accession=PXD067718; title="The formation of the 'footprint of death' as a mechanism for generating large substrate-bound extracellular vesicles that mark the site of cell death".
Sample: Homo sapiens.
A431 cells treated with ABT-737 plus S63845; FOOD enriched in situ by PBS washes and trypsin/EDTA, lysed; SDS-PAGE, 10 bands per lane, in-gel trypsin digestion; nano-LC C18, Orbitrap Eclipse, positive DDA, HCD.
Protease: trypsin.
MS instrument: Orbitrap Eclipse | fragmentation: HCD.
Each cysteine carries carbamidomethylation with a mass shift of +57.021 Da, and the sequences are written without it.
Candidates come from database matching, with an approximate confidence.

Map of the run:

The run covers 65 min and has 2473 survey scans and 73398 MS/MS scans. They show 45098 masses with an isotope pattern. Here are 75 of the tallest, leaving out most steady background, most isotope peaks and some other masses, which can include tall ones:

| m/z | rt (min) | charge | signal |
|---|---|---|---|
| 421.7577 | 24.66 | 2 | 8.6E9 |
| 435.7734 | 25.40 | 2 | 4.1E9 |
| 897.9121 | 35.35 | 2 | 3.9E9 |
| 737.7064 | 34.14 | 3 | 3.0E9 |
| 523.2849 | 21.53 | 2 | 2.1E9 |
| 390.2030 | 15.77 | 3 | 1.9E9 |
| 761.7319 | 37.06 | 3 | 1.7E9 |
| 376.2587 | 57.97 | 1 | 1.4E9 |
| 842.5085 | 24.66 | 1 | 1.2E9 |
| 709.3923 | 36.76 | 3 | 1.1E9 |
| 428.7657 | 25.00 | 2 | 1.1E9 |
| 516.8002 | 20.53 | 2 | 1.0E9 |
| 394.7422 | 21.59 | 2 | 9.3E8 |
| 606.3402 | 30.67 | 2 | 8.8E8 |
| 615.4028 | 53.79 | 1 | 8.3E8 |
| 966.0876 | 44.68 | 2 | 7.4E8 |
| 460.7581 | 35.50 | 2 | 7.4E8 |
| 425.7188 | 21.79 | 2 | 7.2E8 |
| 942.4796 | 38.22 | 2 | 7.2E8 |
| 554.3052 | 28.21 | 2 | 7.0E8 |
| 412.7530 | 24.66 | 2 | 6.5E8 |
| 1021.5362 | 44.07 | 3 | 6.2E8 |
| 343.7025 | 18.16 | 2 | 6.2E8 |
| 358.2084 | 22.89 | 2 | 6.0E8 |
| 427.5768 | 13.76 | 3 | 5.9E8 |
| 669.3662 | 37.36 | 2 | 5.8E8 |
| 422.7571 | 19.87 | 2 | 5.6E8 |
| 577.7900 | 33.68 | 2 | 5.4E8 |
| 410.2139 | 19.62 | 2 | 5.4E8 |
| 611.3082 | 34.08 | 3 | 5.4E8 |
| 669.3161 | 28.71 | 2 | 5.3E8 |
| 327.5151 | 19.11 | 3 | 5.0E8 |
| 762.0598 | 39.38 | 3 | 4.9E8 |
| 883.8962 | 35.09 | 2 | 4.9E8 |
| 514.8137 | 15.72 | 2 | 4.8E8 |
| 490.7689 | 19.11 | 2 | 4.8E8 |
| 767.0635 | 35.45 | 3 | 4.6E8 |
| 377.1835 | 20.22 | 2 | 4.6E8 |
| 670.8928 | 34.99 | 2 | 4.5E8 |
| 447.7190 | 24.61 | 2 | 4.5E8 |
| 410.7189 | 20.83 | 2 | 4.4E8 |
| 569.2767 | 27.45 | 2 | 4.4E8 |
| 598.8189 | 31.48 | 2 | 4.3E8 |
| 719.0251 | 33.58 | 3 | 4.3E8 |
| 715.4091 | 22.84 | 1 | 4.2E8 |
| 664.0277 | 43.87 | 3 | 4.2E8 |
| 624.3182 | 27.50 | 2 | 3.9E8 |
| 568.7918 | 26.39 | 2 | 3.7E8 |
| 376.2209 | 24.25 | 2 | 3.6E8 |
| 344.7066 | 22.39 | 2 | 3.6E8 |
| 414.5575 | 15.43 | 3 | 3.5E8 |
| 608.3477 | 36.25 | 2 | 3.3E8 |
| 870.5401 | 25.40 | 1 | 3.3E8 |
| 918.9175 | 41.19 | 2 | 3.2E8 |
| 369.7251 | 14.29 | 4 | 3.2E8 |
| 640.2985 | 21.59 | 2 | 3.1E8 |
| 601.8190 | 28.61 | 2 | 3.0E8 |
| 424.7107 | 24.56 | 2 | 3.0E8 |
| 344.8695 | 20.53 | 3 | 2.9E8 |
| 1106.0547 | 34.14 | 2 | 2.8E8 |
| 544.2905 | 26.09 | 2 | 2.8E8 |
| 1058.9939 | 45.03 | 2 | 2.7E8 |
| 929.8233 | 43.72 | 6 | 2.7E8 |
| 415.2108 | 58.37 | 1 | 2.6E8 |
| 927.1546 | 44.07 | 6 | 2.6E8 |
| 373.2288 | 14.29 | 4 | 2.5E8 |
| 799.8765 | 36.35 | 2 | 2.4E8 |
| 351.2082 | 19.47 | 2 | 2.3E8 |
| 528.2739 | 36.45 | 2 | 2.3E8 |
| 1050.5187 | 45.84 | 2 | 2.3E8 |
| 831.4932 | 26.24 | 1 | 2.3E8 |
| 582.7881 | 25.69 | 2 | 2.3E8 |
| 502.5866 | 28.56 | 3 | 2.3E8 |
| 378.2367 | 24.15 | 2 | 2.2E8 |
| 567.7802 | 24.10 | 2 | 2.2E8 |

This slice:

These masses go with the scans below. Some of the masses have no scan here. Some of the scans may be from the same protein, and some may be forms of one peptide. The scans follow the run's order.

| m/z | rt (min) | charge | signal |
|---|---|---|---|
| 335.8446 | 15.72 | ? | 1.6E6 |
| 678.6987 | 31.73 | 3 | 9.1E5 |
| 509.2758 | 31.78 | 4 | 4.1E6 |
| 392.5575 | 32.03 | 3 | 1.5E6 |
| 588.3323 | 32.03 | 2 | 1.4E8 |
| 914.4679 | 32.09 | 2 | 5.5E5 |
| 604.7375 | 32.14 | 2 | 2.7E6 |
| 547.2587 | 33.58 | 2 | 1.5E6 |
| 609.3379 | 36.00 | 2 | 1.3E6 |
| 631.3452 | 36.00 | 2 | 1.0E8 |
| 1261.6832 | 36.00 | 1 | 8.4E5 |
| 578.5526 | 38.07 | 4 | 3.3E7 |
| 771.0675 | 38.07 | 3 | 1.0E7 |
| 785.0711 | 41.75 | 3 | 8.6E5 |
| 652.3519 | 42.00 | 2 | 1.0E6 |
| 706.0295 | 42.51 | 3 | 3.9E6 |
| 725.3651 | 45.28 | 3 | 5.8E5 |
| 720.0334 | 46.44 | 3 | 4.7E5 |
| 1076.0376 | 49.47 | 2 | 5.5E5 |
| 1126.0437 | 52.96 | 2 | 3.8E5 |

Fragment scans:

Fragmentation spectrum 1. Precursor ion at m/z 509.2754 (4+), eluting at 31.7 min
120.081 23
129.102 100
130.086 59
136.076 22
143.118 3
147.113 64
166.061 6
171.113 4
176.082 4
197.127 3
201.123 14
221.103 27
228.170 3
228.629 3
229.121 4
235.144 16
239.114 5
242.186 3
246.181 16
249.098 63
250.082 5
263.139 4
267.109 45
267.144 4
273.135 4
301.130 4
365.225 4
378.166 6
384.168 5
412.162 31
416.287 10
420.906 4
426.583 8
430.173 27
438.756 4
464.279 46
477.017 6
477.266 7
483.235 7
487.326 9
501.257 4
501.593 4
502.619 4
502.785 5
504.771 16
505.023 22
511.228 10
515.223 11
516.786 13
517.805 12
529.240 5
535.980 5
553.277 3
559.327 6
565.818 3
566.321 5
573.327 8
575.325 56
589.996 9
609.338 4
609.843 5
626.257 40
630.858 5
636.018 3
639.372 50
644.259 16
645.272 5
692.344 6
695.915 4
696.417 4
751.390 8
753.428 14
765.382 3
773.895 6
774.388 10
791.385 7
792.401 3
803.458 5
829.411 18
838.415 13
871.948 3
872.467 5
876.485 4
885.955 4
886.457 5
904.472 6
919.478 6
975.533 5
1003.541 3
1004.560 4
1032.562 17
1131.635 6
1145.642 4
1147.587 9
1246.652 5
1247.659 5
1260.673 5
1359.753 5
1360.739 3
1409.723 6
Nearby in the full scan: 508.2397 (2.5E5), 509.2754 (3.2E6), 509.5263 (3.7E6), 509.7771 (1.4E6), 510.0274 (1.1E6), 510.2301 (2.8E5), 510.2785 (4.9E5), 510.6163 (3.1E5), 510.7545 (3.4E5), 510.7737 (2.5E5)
Suggested sequence: EHYVDLKDRPFFAGLVK
Assignment confidence: 99%
Interpreted peaks: 120.081 = immonium F, 129.102 = y1-H2O, 130.086 = y1-NH3, 136.076 = immonium Y, 143.118 = internal-GL-CO, 147.113 = y1, 171.113 = internal-GL, 228.170 = y2-H2O, 235.144 = internal-YV-CO, 239.114 = a2, 242.186 = internal-LK, 246.181 = y2, 249.098 = b2-H2O, 263.139 = internal-YV, 267.109 = b2, 273.135 = internal-HY-CO, 301.130 = internal-HY, 378.166 = internal-YVD, 412.162 = b3-H2O, 416.287 = y4, 426.583 = y11+++, 430.173 = b3, 464.279 = y12+++, 477.017 = y16++++, 477.266 = y16++++ M+1, 487.326 = y5, 502.619 = y13+++, 504.771 = p-H2O++++, 505.023 = p-NH3++++, 511.228 = b4-H2O, 515.223 = internal-HYVD, 529.240 = b4, 566.321 = y10-H2O++, 575.325 = y10++, 589.996 = y15+++, 626.257 = b5-H2O, 630.858 = y11-NH3++, 639.372 = y11++, 692.344 = b11-NH3++, 695.915 = y12++, 696.417 = y12++ M+1, 753.428 = y13++, 765.382 = b12-H2O++, 774.388 = b12++, 829.411 = b14-H2O++, 838.415 = b14++, 885.955 = b15-H2O++, 886.457 = b15-H2O++ M+1, 1131.635 = y10-H2O

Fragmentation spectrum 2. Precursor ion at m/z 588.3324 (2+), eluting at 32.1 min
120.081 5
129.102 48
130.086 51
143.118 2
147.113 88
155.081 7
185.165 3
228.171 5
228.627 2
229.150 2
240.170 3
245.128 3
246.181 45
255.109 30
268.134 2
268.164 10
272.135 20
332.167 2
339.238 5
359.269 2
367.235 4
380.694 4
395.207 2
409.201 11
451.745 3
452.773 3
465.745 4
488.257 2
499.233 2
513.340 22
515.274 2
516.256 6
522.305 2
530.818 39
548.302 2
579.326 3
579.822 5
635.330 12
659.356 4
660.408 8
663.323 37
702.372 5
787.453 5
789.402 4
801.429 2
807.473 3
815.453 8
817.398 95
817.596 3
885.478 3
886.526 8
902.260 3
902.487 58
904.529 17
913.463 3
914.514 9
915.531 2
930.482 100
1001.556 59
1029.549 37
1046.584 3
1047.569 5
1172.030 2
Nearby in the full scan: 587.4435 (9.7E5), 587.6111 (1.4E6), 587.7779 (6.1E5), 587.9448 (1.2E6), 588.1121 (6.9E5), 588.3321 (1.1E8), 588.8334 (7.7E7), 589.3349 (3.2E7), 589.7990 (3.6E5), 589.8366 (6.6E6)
Suggested sequence: DRPFFPGLVK
Assignment confidence: 99%
Interpreted peaks: 120.081 = immonium F, 129.102 = y1-H2O, 130.086 = y1-NH3, 147.113 = y1, 155.081 = internal-PG, 228.171 = y2-H2O, 245.128 = internal-PF, 246.181 = y2, 255.109 = b2-NH3, 268.164 = internal-PGL, 272.135 = b2, 332.167 = b5++, 359.269 = y3, 367.235 = internal-PGLV, 380.694 = b6++, 409.201 = b7++, 452.773 = y8++, 465.745 = b8++, 499.233 = b4-NH3, 513.340 = y5, 515.274 = b9++, 516.256 = b4, 522.305 = y9-NH3++, 530.818 = y9++, 579.326 = p-H2O++, 579.822 = p-NH3++, 635.330 = a5, 659.356 = internal-PFFPGL, 660.408 = y6, 663.323 = b5, 789.402 = a7, 807.473 = y7, 817.398 = b7, 902.487 = a8, 904.529 = y8, 913.463 = b8-NH3, 930.482 = b8, 1001.556 = a9, 1029.549 = b9

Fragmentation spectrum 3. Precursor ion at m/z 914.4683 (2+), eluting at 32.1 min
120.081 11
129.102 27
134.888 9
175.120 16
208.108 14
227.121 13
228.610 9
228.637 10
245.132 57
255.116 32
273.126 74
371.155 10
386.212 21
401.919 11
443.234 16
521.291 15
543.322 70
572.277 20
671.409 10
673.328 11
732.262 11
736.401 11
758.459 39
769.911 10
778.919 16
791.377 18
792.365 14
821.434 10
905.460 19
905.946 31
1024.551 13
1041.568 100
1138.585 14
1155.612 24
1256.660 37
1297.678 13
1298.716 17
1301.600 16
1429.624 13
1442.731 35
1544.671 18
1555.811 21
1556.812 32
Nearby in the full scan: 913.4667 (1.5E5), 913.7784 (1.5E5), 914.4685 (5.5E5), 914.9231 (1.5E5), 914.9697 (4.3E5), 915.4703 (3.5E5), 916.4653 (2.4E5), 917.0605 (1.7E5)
Suggested sequence: (ac)-VMLGETNPADSKPGTIR
Assignment confidence: 85%
Runners-up: something else [15%]
Interpreted peaks: 175.120 = y1, 245.132 = a2, 255.116 = b2-H2O, 273.126 = b2, 371.155 = internal-PADS, 386.212 = b3, 443.234 = b4, 521.291 = y10++, 543.322 = y5, 572.277 = b5, 673.328 = b6, 758.459 = y7, 905.460 = p-H2O++, 905.946 = p-NH3++, 1024.551 = y10-NH3, 1041.568 = y10, 1138.585 = y11-NH3, 1155.612 = y11, 1256.660 = y12, 1442.731 = y14, 1555.811 = y15, 1556.812 = y15 M+1

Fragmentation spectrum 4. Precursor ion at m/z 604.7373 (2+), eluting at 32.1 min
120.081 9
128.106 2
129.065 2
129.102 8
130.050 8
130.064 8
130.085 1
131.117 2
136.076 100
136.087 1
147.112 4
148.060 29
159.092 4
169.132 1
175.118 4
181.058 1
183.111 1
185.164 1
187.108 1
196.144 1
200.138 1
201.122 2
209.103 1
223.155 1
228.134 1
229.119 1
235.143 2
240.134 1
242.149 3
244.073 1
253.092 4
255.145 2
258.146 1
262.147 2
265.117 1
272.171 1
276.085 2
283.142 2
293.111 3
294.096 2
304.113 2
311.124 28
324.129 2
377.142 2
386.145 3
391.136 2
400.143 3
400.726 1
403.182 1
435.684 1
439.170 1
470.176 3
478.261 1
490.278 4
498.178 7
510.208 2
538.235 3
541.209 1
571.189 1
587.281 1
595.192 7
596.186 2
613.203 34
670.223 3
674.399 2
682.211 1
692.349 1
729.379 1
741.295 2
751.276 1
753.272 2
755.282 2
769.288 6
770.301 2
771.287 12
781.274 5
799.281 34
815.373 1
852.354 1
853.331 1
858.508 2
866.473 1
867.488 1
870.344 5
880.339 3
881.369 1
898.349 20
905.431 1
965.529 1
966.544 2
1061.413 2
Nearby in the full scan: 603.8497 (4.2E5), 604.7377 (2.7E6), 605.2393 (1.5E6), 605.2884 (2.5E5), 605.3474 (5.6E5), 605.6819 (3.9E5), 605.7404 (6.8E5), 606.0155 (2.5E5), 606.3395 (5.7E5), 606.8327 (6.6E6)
Suggested sequence: (ac)-SCAHDWVYE
Assignment confidence: 85%
Runners-up: something else [15%]
Interpreted peaks: 130.050 = b1, 136.076 = immonium Y, 148.060 = y1, 159.092 = immonium W, 209.103 = internal-AH, 253.092 = internal-HD, 293.111 = y2-H2O, 311.124 = y2, 324.129 = internal-AHD, 391.136 = b6-H2O++, 400.143 = b6++, 439.170 = internal-HDW, 498.178 = b4, 510.208 = internal-AHDW, 595.192 = b5-H2O, 613.203 = b5, 771.287 = a6, 781.274 = b6-H2O, 799.281 = b6, 880.339 = b7-H2O, 898.349 = b7, 1061.413 = b8

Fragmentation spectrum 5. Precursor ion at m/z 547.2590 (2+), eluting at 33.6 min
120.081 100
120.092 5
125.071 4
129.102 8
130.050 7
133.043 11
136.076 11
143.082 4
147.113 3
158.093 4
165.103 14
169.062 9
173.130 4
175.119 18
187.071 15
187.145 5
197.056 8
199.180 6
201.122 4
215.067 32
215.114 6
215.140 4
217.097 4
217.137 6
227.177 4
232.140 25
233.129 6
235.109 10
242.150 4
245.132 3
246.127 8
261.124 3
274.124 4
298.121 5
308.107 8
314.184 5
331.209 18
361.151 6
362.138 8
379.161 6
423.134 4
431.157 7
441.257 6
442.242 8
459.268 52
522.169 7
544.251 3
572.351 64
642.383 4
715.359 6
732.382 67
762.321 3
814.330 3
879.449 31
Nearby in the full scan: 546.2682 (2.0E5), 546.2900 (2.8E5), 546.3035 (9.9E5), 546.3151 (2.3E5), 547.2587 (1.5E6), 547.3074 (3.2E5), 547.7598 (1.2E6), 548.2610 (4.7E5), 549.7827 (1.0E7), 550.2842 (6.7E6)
Suggested sequence: (ac)-GDFCIQVGR
Assignment confidence: 90%
Interpreted peaks: 120.081 = immonium F, 133.043 = immonium C(cam), 158.093 = y1-NH3, 175.119 = y1, 187.071 = a2, 197.056 = b2-H2O, 215.067 = b2, 215.114 = y2-NH3, 232.140 = y2, 242.150 = internal-IQ, 246.127 = internal-CI-CO, 274.124 = internal-CI, 308.107 = internal-FC, 314.184 = y3-NH3, 331.209 = y3, 362.138 = b3, 423.134 = internal-DFC, 441.257 = y4-H2O, 442.242 = y4-NH3, 459.268 = y4, 522.169 = b4, 572.351 = y5, 715.359 = y6-NH3, 732.382 = y6, 879.449 = y7

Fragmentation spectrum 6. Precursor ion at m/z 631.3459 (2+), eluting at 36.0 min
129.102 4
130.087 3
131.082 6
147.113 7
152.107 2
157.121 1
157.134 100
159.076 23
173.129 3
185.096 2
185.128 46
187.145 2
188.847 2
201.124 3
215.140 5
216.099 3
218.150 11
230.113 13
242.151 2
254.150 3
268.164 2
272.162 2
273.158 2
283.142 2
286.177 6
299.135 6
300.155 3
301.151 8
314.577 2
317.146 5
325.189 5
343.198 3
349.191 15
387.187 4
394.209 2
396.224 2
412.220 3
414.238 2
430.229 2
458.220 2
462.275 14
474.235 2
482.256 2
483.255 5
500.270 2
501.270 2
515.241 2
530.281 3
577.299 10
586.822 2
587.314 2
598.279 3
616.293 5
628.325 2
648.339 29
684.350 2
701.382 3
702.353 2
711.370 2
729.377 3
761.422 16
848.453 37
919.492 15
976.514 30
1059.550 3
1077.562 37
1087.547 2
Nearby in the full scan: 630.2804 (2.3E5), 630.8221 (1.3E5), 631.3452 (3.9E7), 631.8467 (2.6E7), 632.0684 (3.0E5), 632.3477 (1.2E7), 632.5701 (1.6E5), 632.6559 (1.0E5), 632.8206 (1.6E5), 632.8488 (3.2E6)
Suggested sequence: AITGASLADIMAK
Assignment confidence: 99%
Interpreted peaks: 129.102 = y1-H2O, 130.087 = y1-NH3, 131.082 = internal-TG-CO, 147.113 = y1, 157.134 = a2, 159.076 = internal-TG, 185.128 = b2, 187.145 = internal-IT-CO, 201.124 = y2-NH3, 215.140 = internal-IT, 216.099 = internal-GAS, 218.150 = y2, 230.113 = internal-TGA, 254.150 = internal-ITG-H2O, 268.164 = b3-H2O, 272.162 = internal-ITG, 286.177 = b3, 300.155 = internal-LAD, 317.146 = internal-TGAS, 325.189 = b4-H2O, 343.198 = b4, 349.191 = y3, 387.187 = internal-SLAD, 396.224 = b5-H2O, 414.238 = b5, 462.275 = y4, 483.255 = b6-H2O, 501.270 = b6, 530.281 = y11-H2O++, 577.299 = y5, 586.822 = y12-H2O++, 587.314 = y12-NH3++, 648.339 = y6, 761.422 = y7, 848.453 = y8, 919.492 = y9, 976.514 = y10, 1059.550 = y11-H2O, 1077.562 = y11

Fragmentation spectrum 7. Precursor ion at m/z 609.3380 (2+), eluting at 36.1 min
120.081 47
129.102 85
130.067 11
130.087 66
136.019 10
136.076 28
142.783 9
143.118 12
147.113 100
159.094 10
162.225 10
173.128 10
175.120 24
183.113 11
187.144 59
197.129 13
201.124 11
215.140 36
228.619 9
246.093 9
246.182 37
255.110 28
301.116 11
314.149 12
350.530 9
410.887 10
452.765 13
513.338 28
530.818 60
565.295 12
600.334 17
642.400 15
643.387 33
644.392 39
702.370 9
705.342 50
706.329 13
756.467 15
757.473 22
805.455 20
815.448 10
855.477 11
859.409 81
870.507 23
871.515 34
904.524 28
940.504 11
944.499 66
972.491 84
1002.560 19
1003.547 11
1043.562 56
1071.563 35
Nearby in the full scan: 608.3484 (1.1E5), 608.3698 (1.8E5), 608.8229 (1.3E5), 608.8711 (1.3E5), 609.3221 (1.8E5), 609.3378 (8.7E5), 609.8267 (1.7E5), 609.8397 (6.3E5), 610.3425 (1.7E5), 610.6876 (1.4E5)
Against scan 2, the neutral mass is about 42.01 Da heavier. Recurring here: scan 2's y1, y2, y5, y8, y8++ and y9++. Shifted by that mass: that scan's b2 to 314.149, b5 to 705.342, b7 to 859.409, b8 to 972.491, b9 to 1071.563.
Suggested sequence: (ac)-DRPFFPGLVK
Assignment confidence: 80%
Runners-up: something else [20%]
Interpreted peaks: 120.081 = immonium F, 129.102 = y1-H2O, 130.087 = y1-NH3, 147.113 = y1, 246.182 = y2, 314.149 = b2, 452.765 = y8++, 513.338 = y5, 530.818 = y9++, 600.334 = p-H2O++, 643.387 = y6-NH3, 705.342 = b5, 859.409 = b7, 904.524 = y8, 944.499 = a8, 972.491 = b8, 1043.562 = a9, 1071.563 = b9

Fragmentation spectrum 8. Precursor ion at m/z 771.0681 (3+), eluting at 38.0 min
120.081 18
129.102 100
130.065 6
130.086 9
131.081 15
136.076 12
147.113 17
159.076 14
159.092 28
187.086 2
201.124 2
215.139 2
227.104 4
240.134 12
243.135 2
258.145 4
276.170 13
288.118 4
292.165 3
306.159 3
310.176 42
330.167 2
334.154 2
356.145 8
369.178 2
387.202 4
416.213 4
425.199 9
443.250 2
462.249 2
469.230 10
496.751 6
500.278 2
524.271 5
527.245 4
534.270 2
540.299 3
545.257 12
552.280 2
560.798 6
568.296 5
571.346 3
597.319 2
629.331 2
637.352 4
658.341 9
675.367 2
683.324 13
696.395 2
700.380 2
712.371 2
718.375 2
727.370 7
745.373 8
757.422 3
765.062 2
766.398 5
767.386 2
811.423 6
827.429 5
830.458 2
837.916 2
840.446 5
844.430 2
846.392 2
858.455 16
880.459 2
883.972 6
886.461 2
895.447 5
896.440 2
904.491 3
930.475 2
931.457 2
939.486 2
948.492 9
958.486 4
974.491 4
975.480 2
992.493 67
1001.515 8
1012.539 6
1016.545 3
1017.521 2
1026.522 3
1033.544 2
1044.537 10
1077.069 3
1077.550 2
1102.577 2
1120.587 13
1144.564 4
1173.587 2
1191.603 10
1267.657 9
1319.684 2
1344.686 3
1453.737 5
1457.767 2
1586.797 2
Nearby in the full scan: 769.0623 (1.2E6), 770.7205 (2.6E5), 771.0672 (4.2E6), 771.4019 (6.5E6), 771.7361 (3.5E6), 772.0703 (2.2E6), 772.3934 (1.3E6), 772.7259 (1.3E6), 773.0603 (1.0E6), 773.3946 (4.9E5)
Suggested sequence: SAEKEISLWFKPEELVDYK
Assignment confidence: 99%
Interpreted peaks: 120.081 = immonium F, 129.102 = y1-H2O, 130.086 = y1-NH3, 131.081 = a2, 136.076 = immonium Y, 147.113 = y1, 159.076 = b2, 159.092 = immonium W, 201.124 = internal-IS, 215.139 = internal-EI-CO, 227.104 = internal-PE, 240.134 = internal-EK-H2O, 243.135 = internal-EI, 258.145 = internal-EK, 276.170 = internal-FK, 288.118 = b3, 292.165 = y2-H2O, 306.159 = internal-WF-CO, 310.176 = y2, 330.167 = internal-EIS, 334.154 = internal-WF, 356.145 = internal-PEE, 387.202 = internal-SLW, 416.213 = b4, 425.199 = y3, 443.250 = internal-EISL, 462.249 = internal-WFK, 469.230 = internal-PEEL, 496.751 = y8++, 524.271 = y4, 527.245 = b5-H2O, 534.270 = internal-SLWF, 545.257 = b5, 552.280 = y9-NH3++, 560.798 = y9++, 568.296 = internal-PEELV, 637.352 = y5, 658.341 = b6, 675.367 = y16+++, 683.324 = internal-PEELVD, 718.375 = y17+++, 727.370 = y11++, 745.373 = b7, 765.062 = p-H2O+++, 766.398 = y6, 827.429 = y13++, 830.458 = a8, 837.916 = b14++, 840.446 = b8-H2O, 858.455 = b8, 883.972 = y14++, 895.447 = y7, 939.486 = y15-H2O++, 948.492 = y15++, 974.491 = y8-H2O, 992.493 = y8, 1001.515 = b17++, 1012.539 = y16++, 1016.545 = a9, 1026.522 = b9-H2O, 1044.537 = b9, 1077.069 = y17++, 1102.577 = y9-H2O, 1120.587 = y9, 1173.587 = b10-H2O, 1191.603 = b10, 1267.657 = y10, 1453.737 = y11

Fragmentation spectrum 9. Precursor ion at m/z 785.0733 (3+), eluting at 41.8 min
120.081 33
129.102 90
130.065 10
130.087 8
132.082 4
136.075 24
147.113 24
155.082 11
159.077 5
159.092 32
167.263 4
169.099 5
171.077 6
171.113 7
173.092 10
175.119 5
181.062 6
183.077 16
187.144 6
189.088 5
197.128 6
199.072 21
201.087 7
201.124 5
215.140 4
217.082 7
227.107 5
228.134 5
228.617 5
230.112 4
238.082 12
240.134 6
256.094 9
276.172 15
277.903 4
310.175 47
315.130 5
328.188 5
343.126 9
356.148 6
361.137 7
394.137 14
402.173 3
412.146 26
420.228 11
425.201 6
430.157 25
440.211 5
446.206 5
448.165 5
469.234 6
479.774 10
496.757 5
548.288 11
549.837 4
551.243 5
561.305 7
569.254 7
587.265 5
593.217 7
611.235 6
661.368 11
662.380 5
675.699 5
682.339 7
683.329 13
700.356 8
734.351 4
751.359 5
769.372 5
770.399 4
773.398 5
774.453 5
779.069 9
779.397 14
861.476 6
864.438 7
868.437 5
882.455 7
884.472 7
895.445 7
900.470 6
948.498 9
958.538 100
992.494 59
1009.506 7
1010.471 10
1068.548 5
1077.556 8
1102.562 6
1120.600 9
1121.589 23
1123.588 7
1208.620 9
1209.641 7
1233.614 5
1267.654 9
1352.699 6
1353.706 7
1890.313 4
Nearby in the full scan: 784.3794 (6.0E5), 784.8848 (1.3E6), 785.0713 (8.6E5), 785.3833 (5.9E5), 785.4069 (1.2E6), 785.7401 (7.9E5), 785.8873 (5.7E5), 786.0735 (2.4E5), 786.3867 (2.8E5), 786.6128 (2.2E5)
Relative to scan 8, this peptide measures about 42.02 Da heavier. The peaks in common include that scan's y2, y3, y7, y8, y8++, y9, y10 and y15++. Shifted by that mass: scan 8's b2 to 201.087, b5 to 587.265, b6 to 700.356, b8 to 900.470, b10 to 1233.614.
Suggested sequence: (ac)-SAEKEISLWFKPEELVDYK
Assignment confidence: 85%
Runners-up: something else [15%]
Interpreted peaks: 120.081 = immonium F, 129.102 = y1-H2O, 130.087 = y1-NH3, 136.075 = immonium Y, 147.113 = y1, 159.092 = immonium W, 173.092 = a2, 183.077 = b2-H2O, 201.087 = b2, 310.175 = y2, 328.188 = internal-LVD, 356.148 = internal-PEE, 425.201 = y3, 440.211 = b4-H2O, 469.234 = internal-PEEL, 496.757 = y8++, 569.254 = b5-H2O, 587.265 = b5, 682.339 = b6-H2O, 683.329 = b6-NH3, 700.356 = b6, 769.372 = b7-H2O, 779.069 = p-H2O+++, 779.397 = p-NH3+++, 882.455 = b8-H2O, 895.445 = y7, 900.470 = b8, 948.498 = y15++, 992.494 = y8, 1068.548 = b9-H2O, 1102.562 = y9-H2O, 1120.600 = y9, 1233.614 = b10, 1267.654 = y10

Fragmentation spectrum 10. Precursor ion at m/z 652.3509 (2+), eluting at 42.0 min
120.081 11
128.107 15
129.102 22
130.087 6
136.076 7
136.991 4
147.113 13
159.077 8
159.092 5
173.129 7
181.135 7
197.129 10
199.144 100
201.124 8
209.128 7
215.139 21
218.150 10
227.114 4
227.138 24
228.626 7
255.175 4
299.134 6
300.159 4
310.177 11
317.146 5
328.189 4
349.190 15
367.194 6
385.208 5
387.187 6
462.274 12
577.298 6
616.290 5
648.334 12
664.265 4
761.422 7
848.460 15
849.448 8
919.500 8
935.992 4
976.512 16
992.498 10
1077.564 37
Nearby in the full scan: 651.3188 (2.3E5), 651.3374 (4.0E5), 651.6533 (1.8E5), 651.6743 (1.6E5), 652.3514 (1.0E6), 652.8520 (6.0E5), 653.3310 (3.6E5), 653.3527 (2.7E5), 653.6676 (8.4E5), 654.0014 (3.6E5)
Compared with scan 6, this peptide measures about 42.01 Da heavier. Shared peaks include scan 6's y4, y5, y6, y7, y8, y9, y10 and y11. Moved by the same mass: scan 6's b2 to 227.138, b3 to 328.189, b4 to 385.208.
Suggested sequence: (ac)-AITGASLADIMAK
Assignment confidence: 75%
Runners-up: something else [25%]
Interpreted peaks: 129.102 = y1-H2O, 130.087 = y1-NH3, 147.113 = y1, 159.077 = internal-TG, 197.129 = internal-IT-H2O, 199.144 = a2, 201.124 = y2-NH3, 209.128 = b2-H2O, 215.139 = internal-IT, 218.150 = y2, 227.138 = b2, 310.177 = b3-H2O, 317.146 = internal-TGAS, 328.189 = b3, 349.190 = y3, 367.194 = b4-H2O, 385.208 = b4, 387.187 = internal-SLAD, 462.274 = y4, 577.298 = y5, 648.334 = y6, 761.422 = y7, 848.460 = y8, 919.500 = y9, 976.512 = y10, 1077.564 = y11

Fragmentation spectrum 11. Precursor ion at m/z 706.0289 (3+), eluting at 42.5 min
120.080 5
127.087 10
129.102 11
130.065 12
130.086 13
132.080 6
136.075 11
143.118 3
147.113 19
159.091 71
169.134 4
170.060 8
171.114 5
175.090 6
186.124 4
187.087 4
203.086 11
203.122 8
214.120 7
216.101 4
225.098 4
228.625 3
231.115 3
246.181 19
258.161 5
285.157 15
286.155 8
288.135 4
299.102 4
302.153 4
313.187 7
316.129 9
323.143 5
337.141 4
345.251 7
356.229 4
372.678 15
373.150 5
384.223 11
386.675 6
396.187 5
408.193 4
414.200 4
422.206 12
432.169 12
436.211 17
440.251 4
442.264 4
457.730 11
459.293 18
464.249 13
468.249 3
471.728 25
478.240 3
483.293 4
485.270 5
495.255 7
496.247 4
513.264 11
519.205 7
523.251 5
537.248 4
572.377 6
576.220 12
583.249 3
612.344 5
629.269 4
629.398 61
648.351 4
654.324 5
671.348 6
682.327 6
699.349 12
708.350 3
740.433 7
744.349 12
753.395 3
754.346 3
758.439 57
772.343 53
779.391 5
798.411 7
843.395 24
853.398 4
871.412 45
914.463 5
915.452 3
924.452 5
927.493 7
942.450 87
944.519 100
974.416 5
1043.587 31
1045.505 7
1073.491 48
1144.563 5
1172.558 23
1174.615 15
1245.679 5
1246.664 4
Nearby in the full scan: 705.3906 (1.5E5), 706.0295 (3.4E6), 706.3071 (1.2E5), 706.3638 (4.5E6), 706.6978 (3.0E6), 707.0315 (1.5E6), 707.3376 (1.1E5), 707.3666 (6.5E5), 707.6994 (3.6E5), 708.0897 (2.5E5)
Suggested sequence: YMHSGPVVAMVWEGLNVVK
Assignment confidence: 99%
Interpreted peaks: 129.102 = y1-H2O, 130.086 = y1-NH3, 136.075 = immonium Y, 143.118 = internal-VA-CO, 147.113 = y1, 159.091 = immonium W, 171.114 = internal-VA, 175.090 = internal-AM-CO, 186.124 = internal-NV-CO, 203.086 = internal-AM, 203.122 = internal-MV-CO, 214.120 = internal-NV, 225.098 = internal-HS, 231.115 = internal-MV, 246.181 = y2, 258.161 = internal-VW-CO, 285.157 = internal-GLN, 286.155 = internal-VW, 288.135 = internal-WE-CO, 302.153 = internal-VAM, 313.187 = internal-NVV, 316.129 = internal-WE, 337.141 = b6++, 345.251 = y3, 373.150 = internal-WEG, 384.223 = internal-GLNV, 386.675 = b7++, 414.200 = internal-EGLN, 432.169 = b3, 436.211 = b8++, 442.264 = y4-NH3, 459.293 = y4, 464.249 = y8-NH3++, 471.728 = b9++, 519.205 = b4, 537.248 = b10++, 572.377 = y5, 576.220 = b5, 629.398 = y6, 740.433 = y7-H2O, 744.349 = b13++, 758.439 = y7, 772.343 = b7, 853.398 = b8-H2O, 871.412 = b8, 927.493 = y8-NH3, 942.450 = b9, 944.519 = y8, 1043.587 = y9, 1073.491 = b10, 1144.563 = a11, 1172.558 = b11

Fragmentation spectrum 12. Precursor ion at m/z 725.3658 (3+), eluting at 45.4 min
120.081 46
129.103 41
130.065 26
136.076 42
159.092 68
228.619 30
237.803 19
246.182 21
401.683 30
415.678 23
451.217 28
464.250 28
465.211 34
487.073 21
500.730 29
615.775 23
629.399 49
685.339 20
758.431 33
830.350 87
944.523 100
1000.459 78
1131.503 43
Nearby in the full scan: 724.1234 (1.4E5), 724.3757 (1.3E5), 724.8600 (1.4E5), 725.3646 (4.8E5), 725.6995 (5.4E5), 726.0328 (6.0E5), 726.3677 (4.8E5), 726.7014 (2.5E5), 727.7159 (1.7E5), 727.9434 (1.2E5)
Suggested sequence: no reliable match

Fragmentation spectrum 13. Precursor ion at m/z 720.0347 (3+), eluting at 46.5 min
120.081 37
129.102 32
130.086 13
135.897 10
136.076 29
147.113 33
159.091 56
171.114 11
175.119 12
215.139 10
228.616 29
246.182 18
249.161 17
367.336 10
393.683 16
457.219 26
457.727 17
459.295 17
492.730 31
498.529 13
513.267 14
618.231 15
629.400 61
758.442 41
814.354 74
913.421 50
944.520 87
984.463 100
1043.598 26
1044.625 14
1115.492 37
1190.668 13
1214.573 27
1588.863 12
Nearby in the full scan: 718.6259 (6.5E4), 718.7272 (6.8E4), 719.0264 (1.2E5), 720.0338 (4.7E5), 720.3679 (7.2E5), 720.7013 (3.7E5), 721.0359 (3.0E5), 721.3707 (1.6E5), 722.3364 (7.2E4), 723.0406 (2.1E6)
Compared with scan 11, this peptide measures about 42.02 Da heavier. Recurring here: that scan's y1, y2, y4, y6, y7, y8 and y9. Shifted by that mass, divided by the ion's charge: scan 11's b5 to 618.231, b7 to 814.354, b8 to 913.421, b8++ to 457.219, b9 to 984.463.
Suggested sequence: (ac)-YMHSGPVVAMVWEGLNVVK
Assignment confidence: 55%
Runners-up: something else [45%]
Interpreted peaks: 129.102 = y1-H2O, 130.086 = y1-NH3, 136.076 = immonium Y, 147.113 = y1, 159.091 = immonium W, 171.114 = internal-VA, 246.182 = y2, 457.219 = b8++, 459.295 = y4, 492.730 = b9++, 618.231 = b5, 629.400 = y6, 758.442 = y7, 814.354 = b7, 913.421 = b8, 944.520 = y8, 984.463 = b9, 1043.598 = y9, 1115.492 = b10, 1214.573 = b11

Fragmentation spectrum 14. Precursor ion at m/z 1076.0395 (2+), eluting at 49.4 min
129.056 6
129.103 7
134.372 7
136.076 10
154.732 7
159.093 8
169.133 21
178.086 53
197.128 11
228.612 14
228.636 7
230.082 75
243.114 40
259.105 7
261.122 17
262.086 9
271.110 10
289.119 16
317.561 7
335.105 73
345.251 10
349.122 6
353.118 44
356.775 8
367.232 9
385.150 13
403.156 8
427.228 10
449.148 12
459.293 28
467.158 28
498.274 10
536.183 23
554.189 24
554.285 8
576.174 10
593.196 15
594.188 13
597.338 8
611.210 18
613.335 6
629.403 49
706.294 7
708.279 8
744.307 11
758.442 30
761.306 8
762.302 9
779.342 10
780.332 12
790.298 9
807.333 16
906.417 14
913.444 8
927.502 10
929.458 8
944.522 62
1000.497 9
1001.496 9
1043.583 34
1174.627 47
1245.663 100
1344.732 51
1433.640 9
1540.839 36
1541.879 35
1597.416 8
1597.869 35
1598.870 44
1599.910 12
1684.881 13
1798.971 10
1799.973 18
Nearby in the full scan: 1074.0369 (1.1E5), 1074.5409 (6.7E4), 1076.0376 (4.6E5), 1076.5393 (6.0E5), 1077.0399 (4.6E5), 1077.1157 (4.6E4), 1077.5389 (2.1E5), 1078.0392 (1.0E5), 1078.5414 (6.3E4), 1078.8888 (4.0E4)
Suggested sequence: (ac)-YM(ox)NSGPVVAMVWEGLNVVK
Assignment confidence: 70%
Runners-up: something else [30%]
Interpreted peaks: 129.103 = y1-H2O, 136.076 = immonium Y, 159.093 = immonium W, 169.133 = internal-PV-CO, 178.086 = a1, 197.128 = internal-PV, 259.105 = internal-NSG, 262.086 = internal-M(ox)N, 289.119 = b2-CH4SO, 335.105 = b2-H2O, 345.251 = y3, 353.118 = b2, 367.232 = internal-PVVA, 449.148 = b3-H2O, 459.293 = y4, 467.158 = b3, 498.274 = internal-PVVAM, 536.183 = b4-H2O, 554.189 = b4, 593.196 = b5-H2O, 594.188 = b5-NH3, 597.338 = internal-PVVAMV, 611.210 = b5, 629.403 = y6, 708.279 = b6, 758.442 = y7, 779.342 = a7, 790.298 = b7-NH3, 807.333 = b7, 906.417 = b8, 913.444 = b9-CH4SO, 927.502 = y8-NH3, 944.522 = y8, 1043.583 = y9, 1174.627 = y10, 1245.663 = y11, 1344.732 = y12, 1540.839 = y14, 1597.869 = y15, 1598.870 = y15 M+1, 1684.881 = y16, 1798.971 = y17, 1799.973 = y17 M+1

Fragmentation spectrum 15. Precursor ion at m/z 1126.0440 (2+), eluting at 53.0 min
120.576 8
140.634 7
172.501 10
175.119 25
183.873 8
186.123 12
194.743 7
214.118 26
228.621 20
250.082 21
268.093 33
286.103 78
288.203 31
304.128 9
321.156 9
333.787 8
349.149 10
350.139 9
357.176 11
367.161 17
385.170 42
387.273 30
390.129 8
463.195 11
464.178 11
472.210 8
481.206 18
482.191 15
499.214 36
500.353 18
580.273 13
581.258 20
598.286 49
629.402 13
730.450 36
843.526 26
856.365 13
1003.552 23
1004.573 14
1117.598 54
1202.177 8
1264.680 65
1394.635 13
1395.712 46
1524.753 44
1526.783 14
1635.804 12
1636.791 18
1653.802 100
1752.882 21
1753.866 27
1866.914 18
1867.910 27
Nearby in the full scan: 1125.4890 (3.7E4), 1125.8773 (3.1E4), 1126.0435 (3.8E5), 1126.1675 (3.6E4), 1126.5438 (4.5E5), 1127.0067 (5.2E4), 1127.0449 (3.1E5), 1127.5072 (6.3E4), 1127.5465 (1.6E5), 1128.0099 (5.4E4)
Suggested sequence: (ac)-ENVNVEEMFNCITELVLR
Assignment confidence: 65%
Runners-up: something else [35%]
Interpreted peaks: 175.119 = y1, 186.123 = internal-NV-CO, 214.118 = internal-NV, 268.093 = b2-H2O, 286.103 = b2, 288.203 = y2, 357.176 = a3, 367.161 = b3-H2O, 385.170 = b3, 387.273 = y3, 481.206 = b4-H2O, 482.191 = b4-NH3, 499.214 = b4, 500.353 = y4, 580.273 = b5-H2O, 581.258 = b5-NH3, 598.286 = b5, 629.402 = y5, 730.450 = y6, 843.526 = y7, 856.365 = b7, 1003.552 = y8, 1117.598 = y9, 1264.680 = y10, 1395.712 = y11, 1524.753 = y12, 1635.804 = y13-H2O, 1636.791 = y13-NH3, 1653.802 = y13, 1752.882 = y14, 1866.914 = y15, 1867.910 = y15 M+1

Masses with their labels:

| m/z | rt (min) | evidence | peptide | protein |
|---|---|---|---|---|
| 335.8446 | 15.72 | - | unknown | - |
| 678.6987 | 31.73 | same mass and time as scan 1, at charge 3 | EHYVDLKDRPFFAGLVK | NME2 (or a close relative) |
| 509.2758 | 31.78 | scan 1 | EHYVDLKDRPFFAGLVK | NME2 (or a close relative) |
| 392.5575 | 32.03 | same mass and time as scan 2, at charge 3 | DRPFFPGLVK | NME2 (or a close relative) |
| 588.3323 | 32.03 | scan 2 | DRPFFPGLVK | NME2 (or a close relative) |
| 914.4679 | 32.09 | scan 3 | (ac)-VMLGETNPADSKPGTIR | NME2 (or a close relative) |
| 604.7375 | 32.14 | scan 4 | (ac)-SCAHDWVYE | NME2 (or a close relative) |
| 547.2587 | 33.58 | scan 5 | (ac)-GDFCIQVGR | NME2 (or a close relative) |
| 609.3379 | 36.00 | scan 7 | (ac)-DRPFFPGLVK (uncertain) | NME2 (or a close relative), if the peptide is right |
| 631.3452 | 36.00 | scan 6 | AITGASLADIMAK | RPL24 |
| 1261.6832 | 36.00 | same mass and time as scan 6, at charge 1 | AITGASLADIMAK | RPL24 |
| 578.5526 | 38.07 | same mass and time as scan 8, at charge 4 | SAEKEISLWFKPEELVDYK | NME2 (or a close relative) |
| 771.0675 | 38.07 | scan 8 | SAEKEISLWFKPEELVDYK | NME2 (or a close relative) |
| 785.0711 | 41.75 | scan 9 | (ac)-SAEKEISLWFKPEELVDYK | NME2 (or a close relative) |
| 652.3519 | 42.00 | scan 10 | (ac)-AITGASLADIMAK (uncertain) | RPL24, if the peptide is right |
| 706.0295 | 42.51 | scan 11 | YMHSGPVVAMVWEGLNVVK | NME2 (or a close relative) |
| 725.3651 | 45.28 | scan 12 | unknown | - |
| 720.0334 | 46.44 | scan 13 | (ac)-YMHSGPVVAMVWEGLNVVK (uncertain) | NME2 (or a close relative), if the peptide is right |
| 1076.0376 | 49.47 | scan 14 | (ac)-YM(ox)NSGPVVAMVWEGLNVVK (uncertain) | NME2 (or a close relative), if the peptide is right |
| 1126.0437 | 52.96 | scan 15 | (ac)-ENVNVEEMFNCITELVLR (uncertain) | RAB35, if the peptide is right |

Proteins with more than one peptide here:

- Scans 1, 2, 3, 4, 5, 8, 9 and 11: 7 peptides of Isoform 3 of Nucleoside diphosphate kinase B (NME2, P22392-2). These scans cover residues 50-85, 89-114, 172-181 and 240-267 of its 267 residues. Each could also come from a close relative. Scans 7, 13 and 14 may belong here too.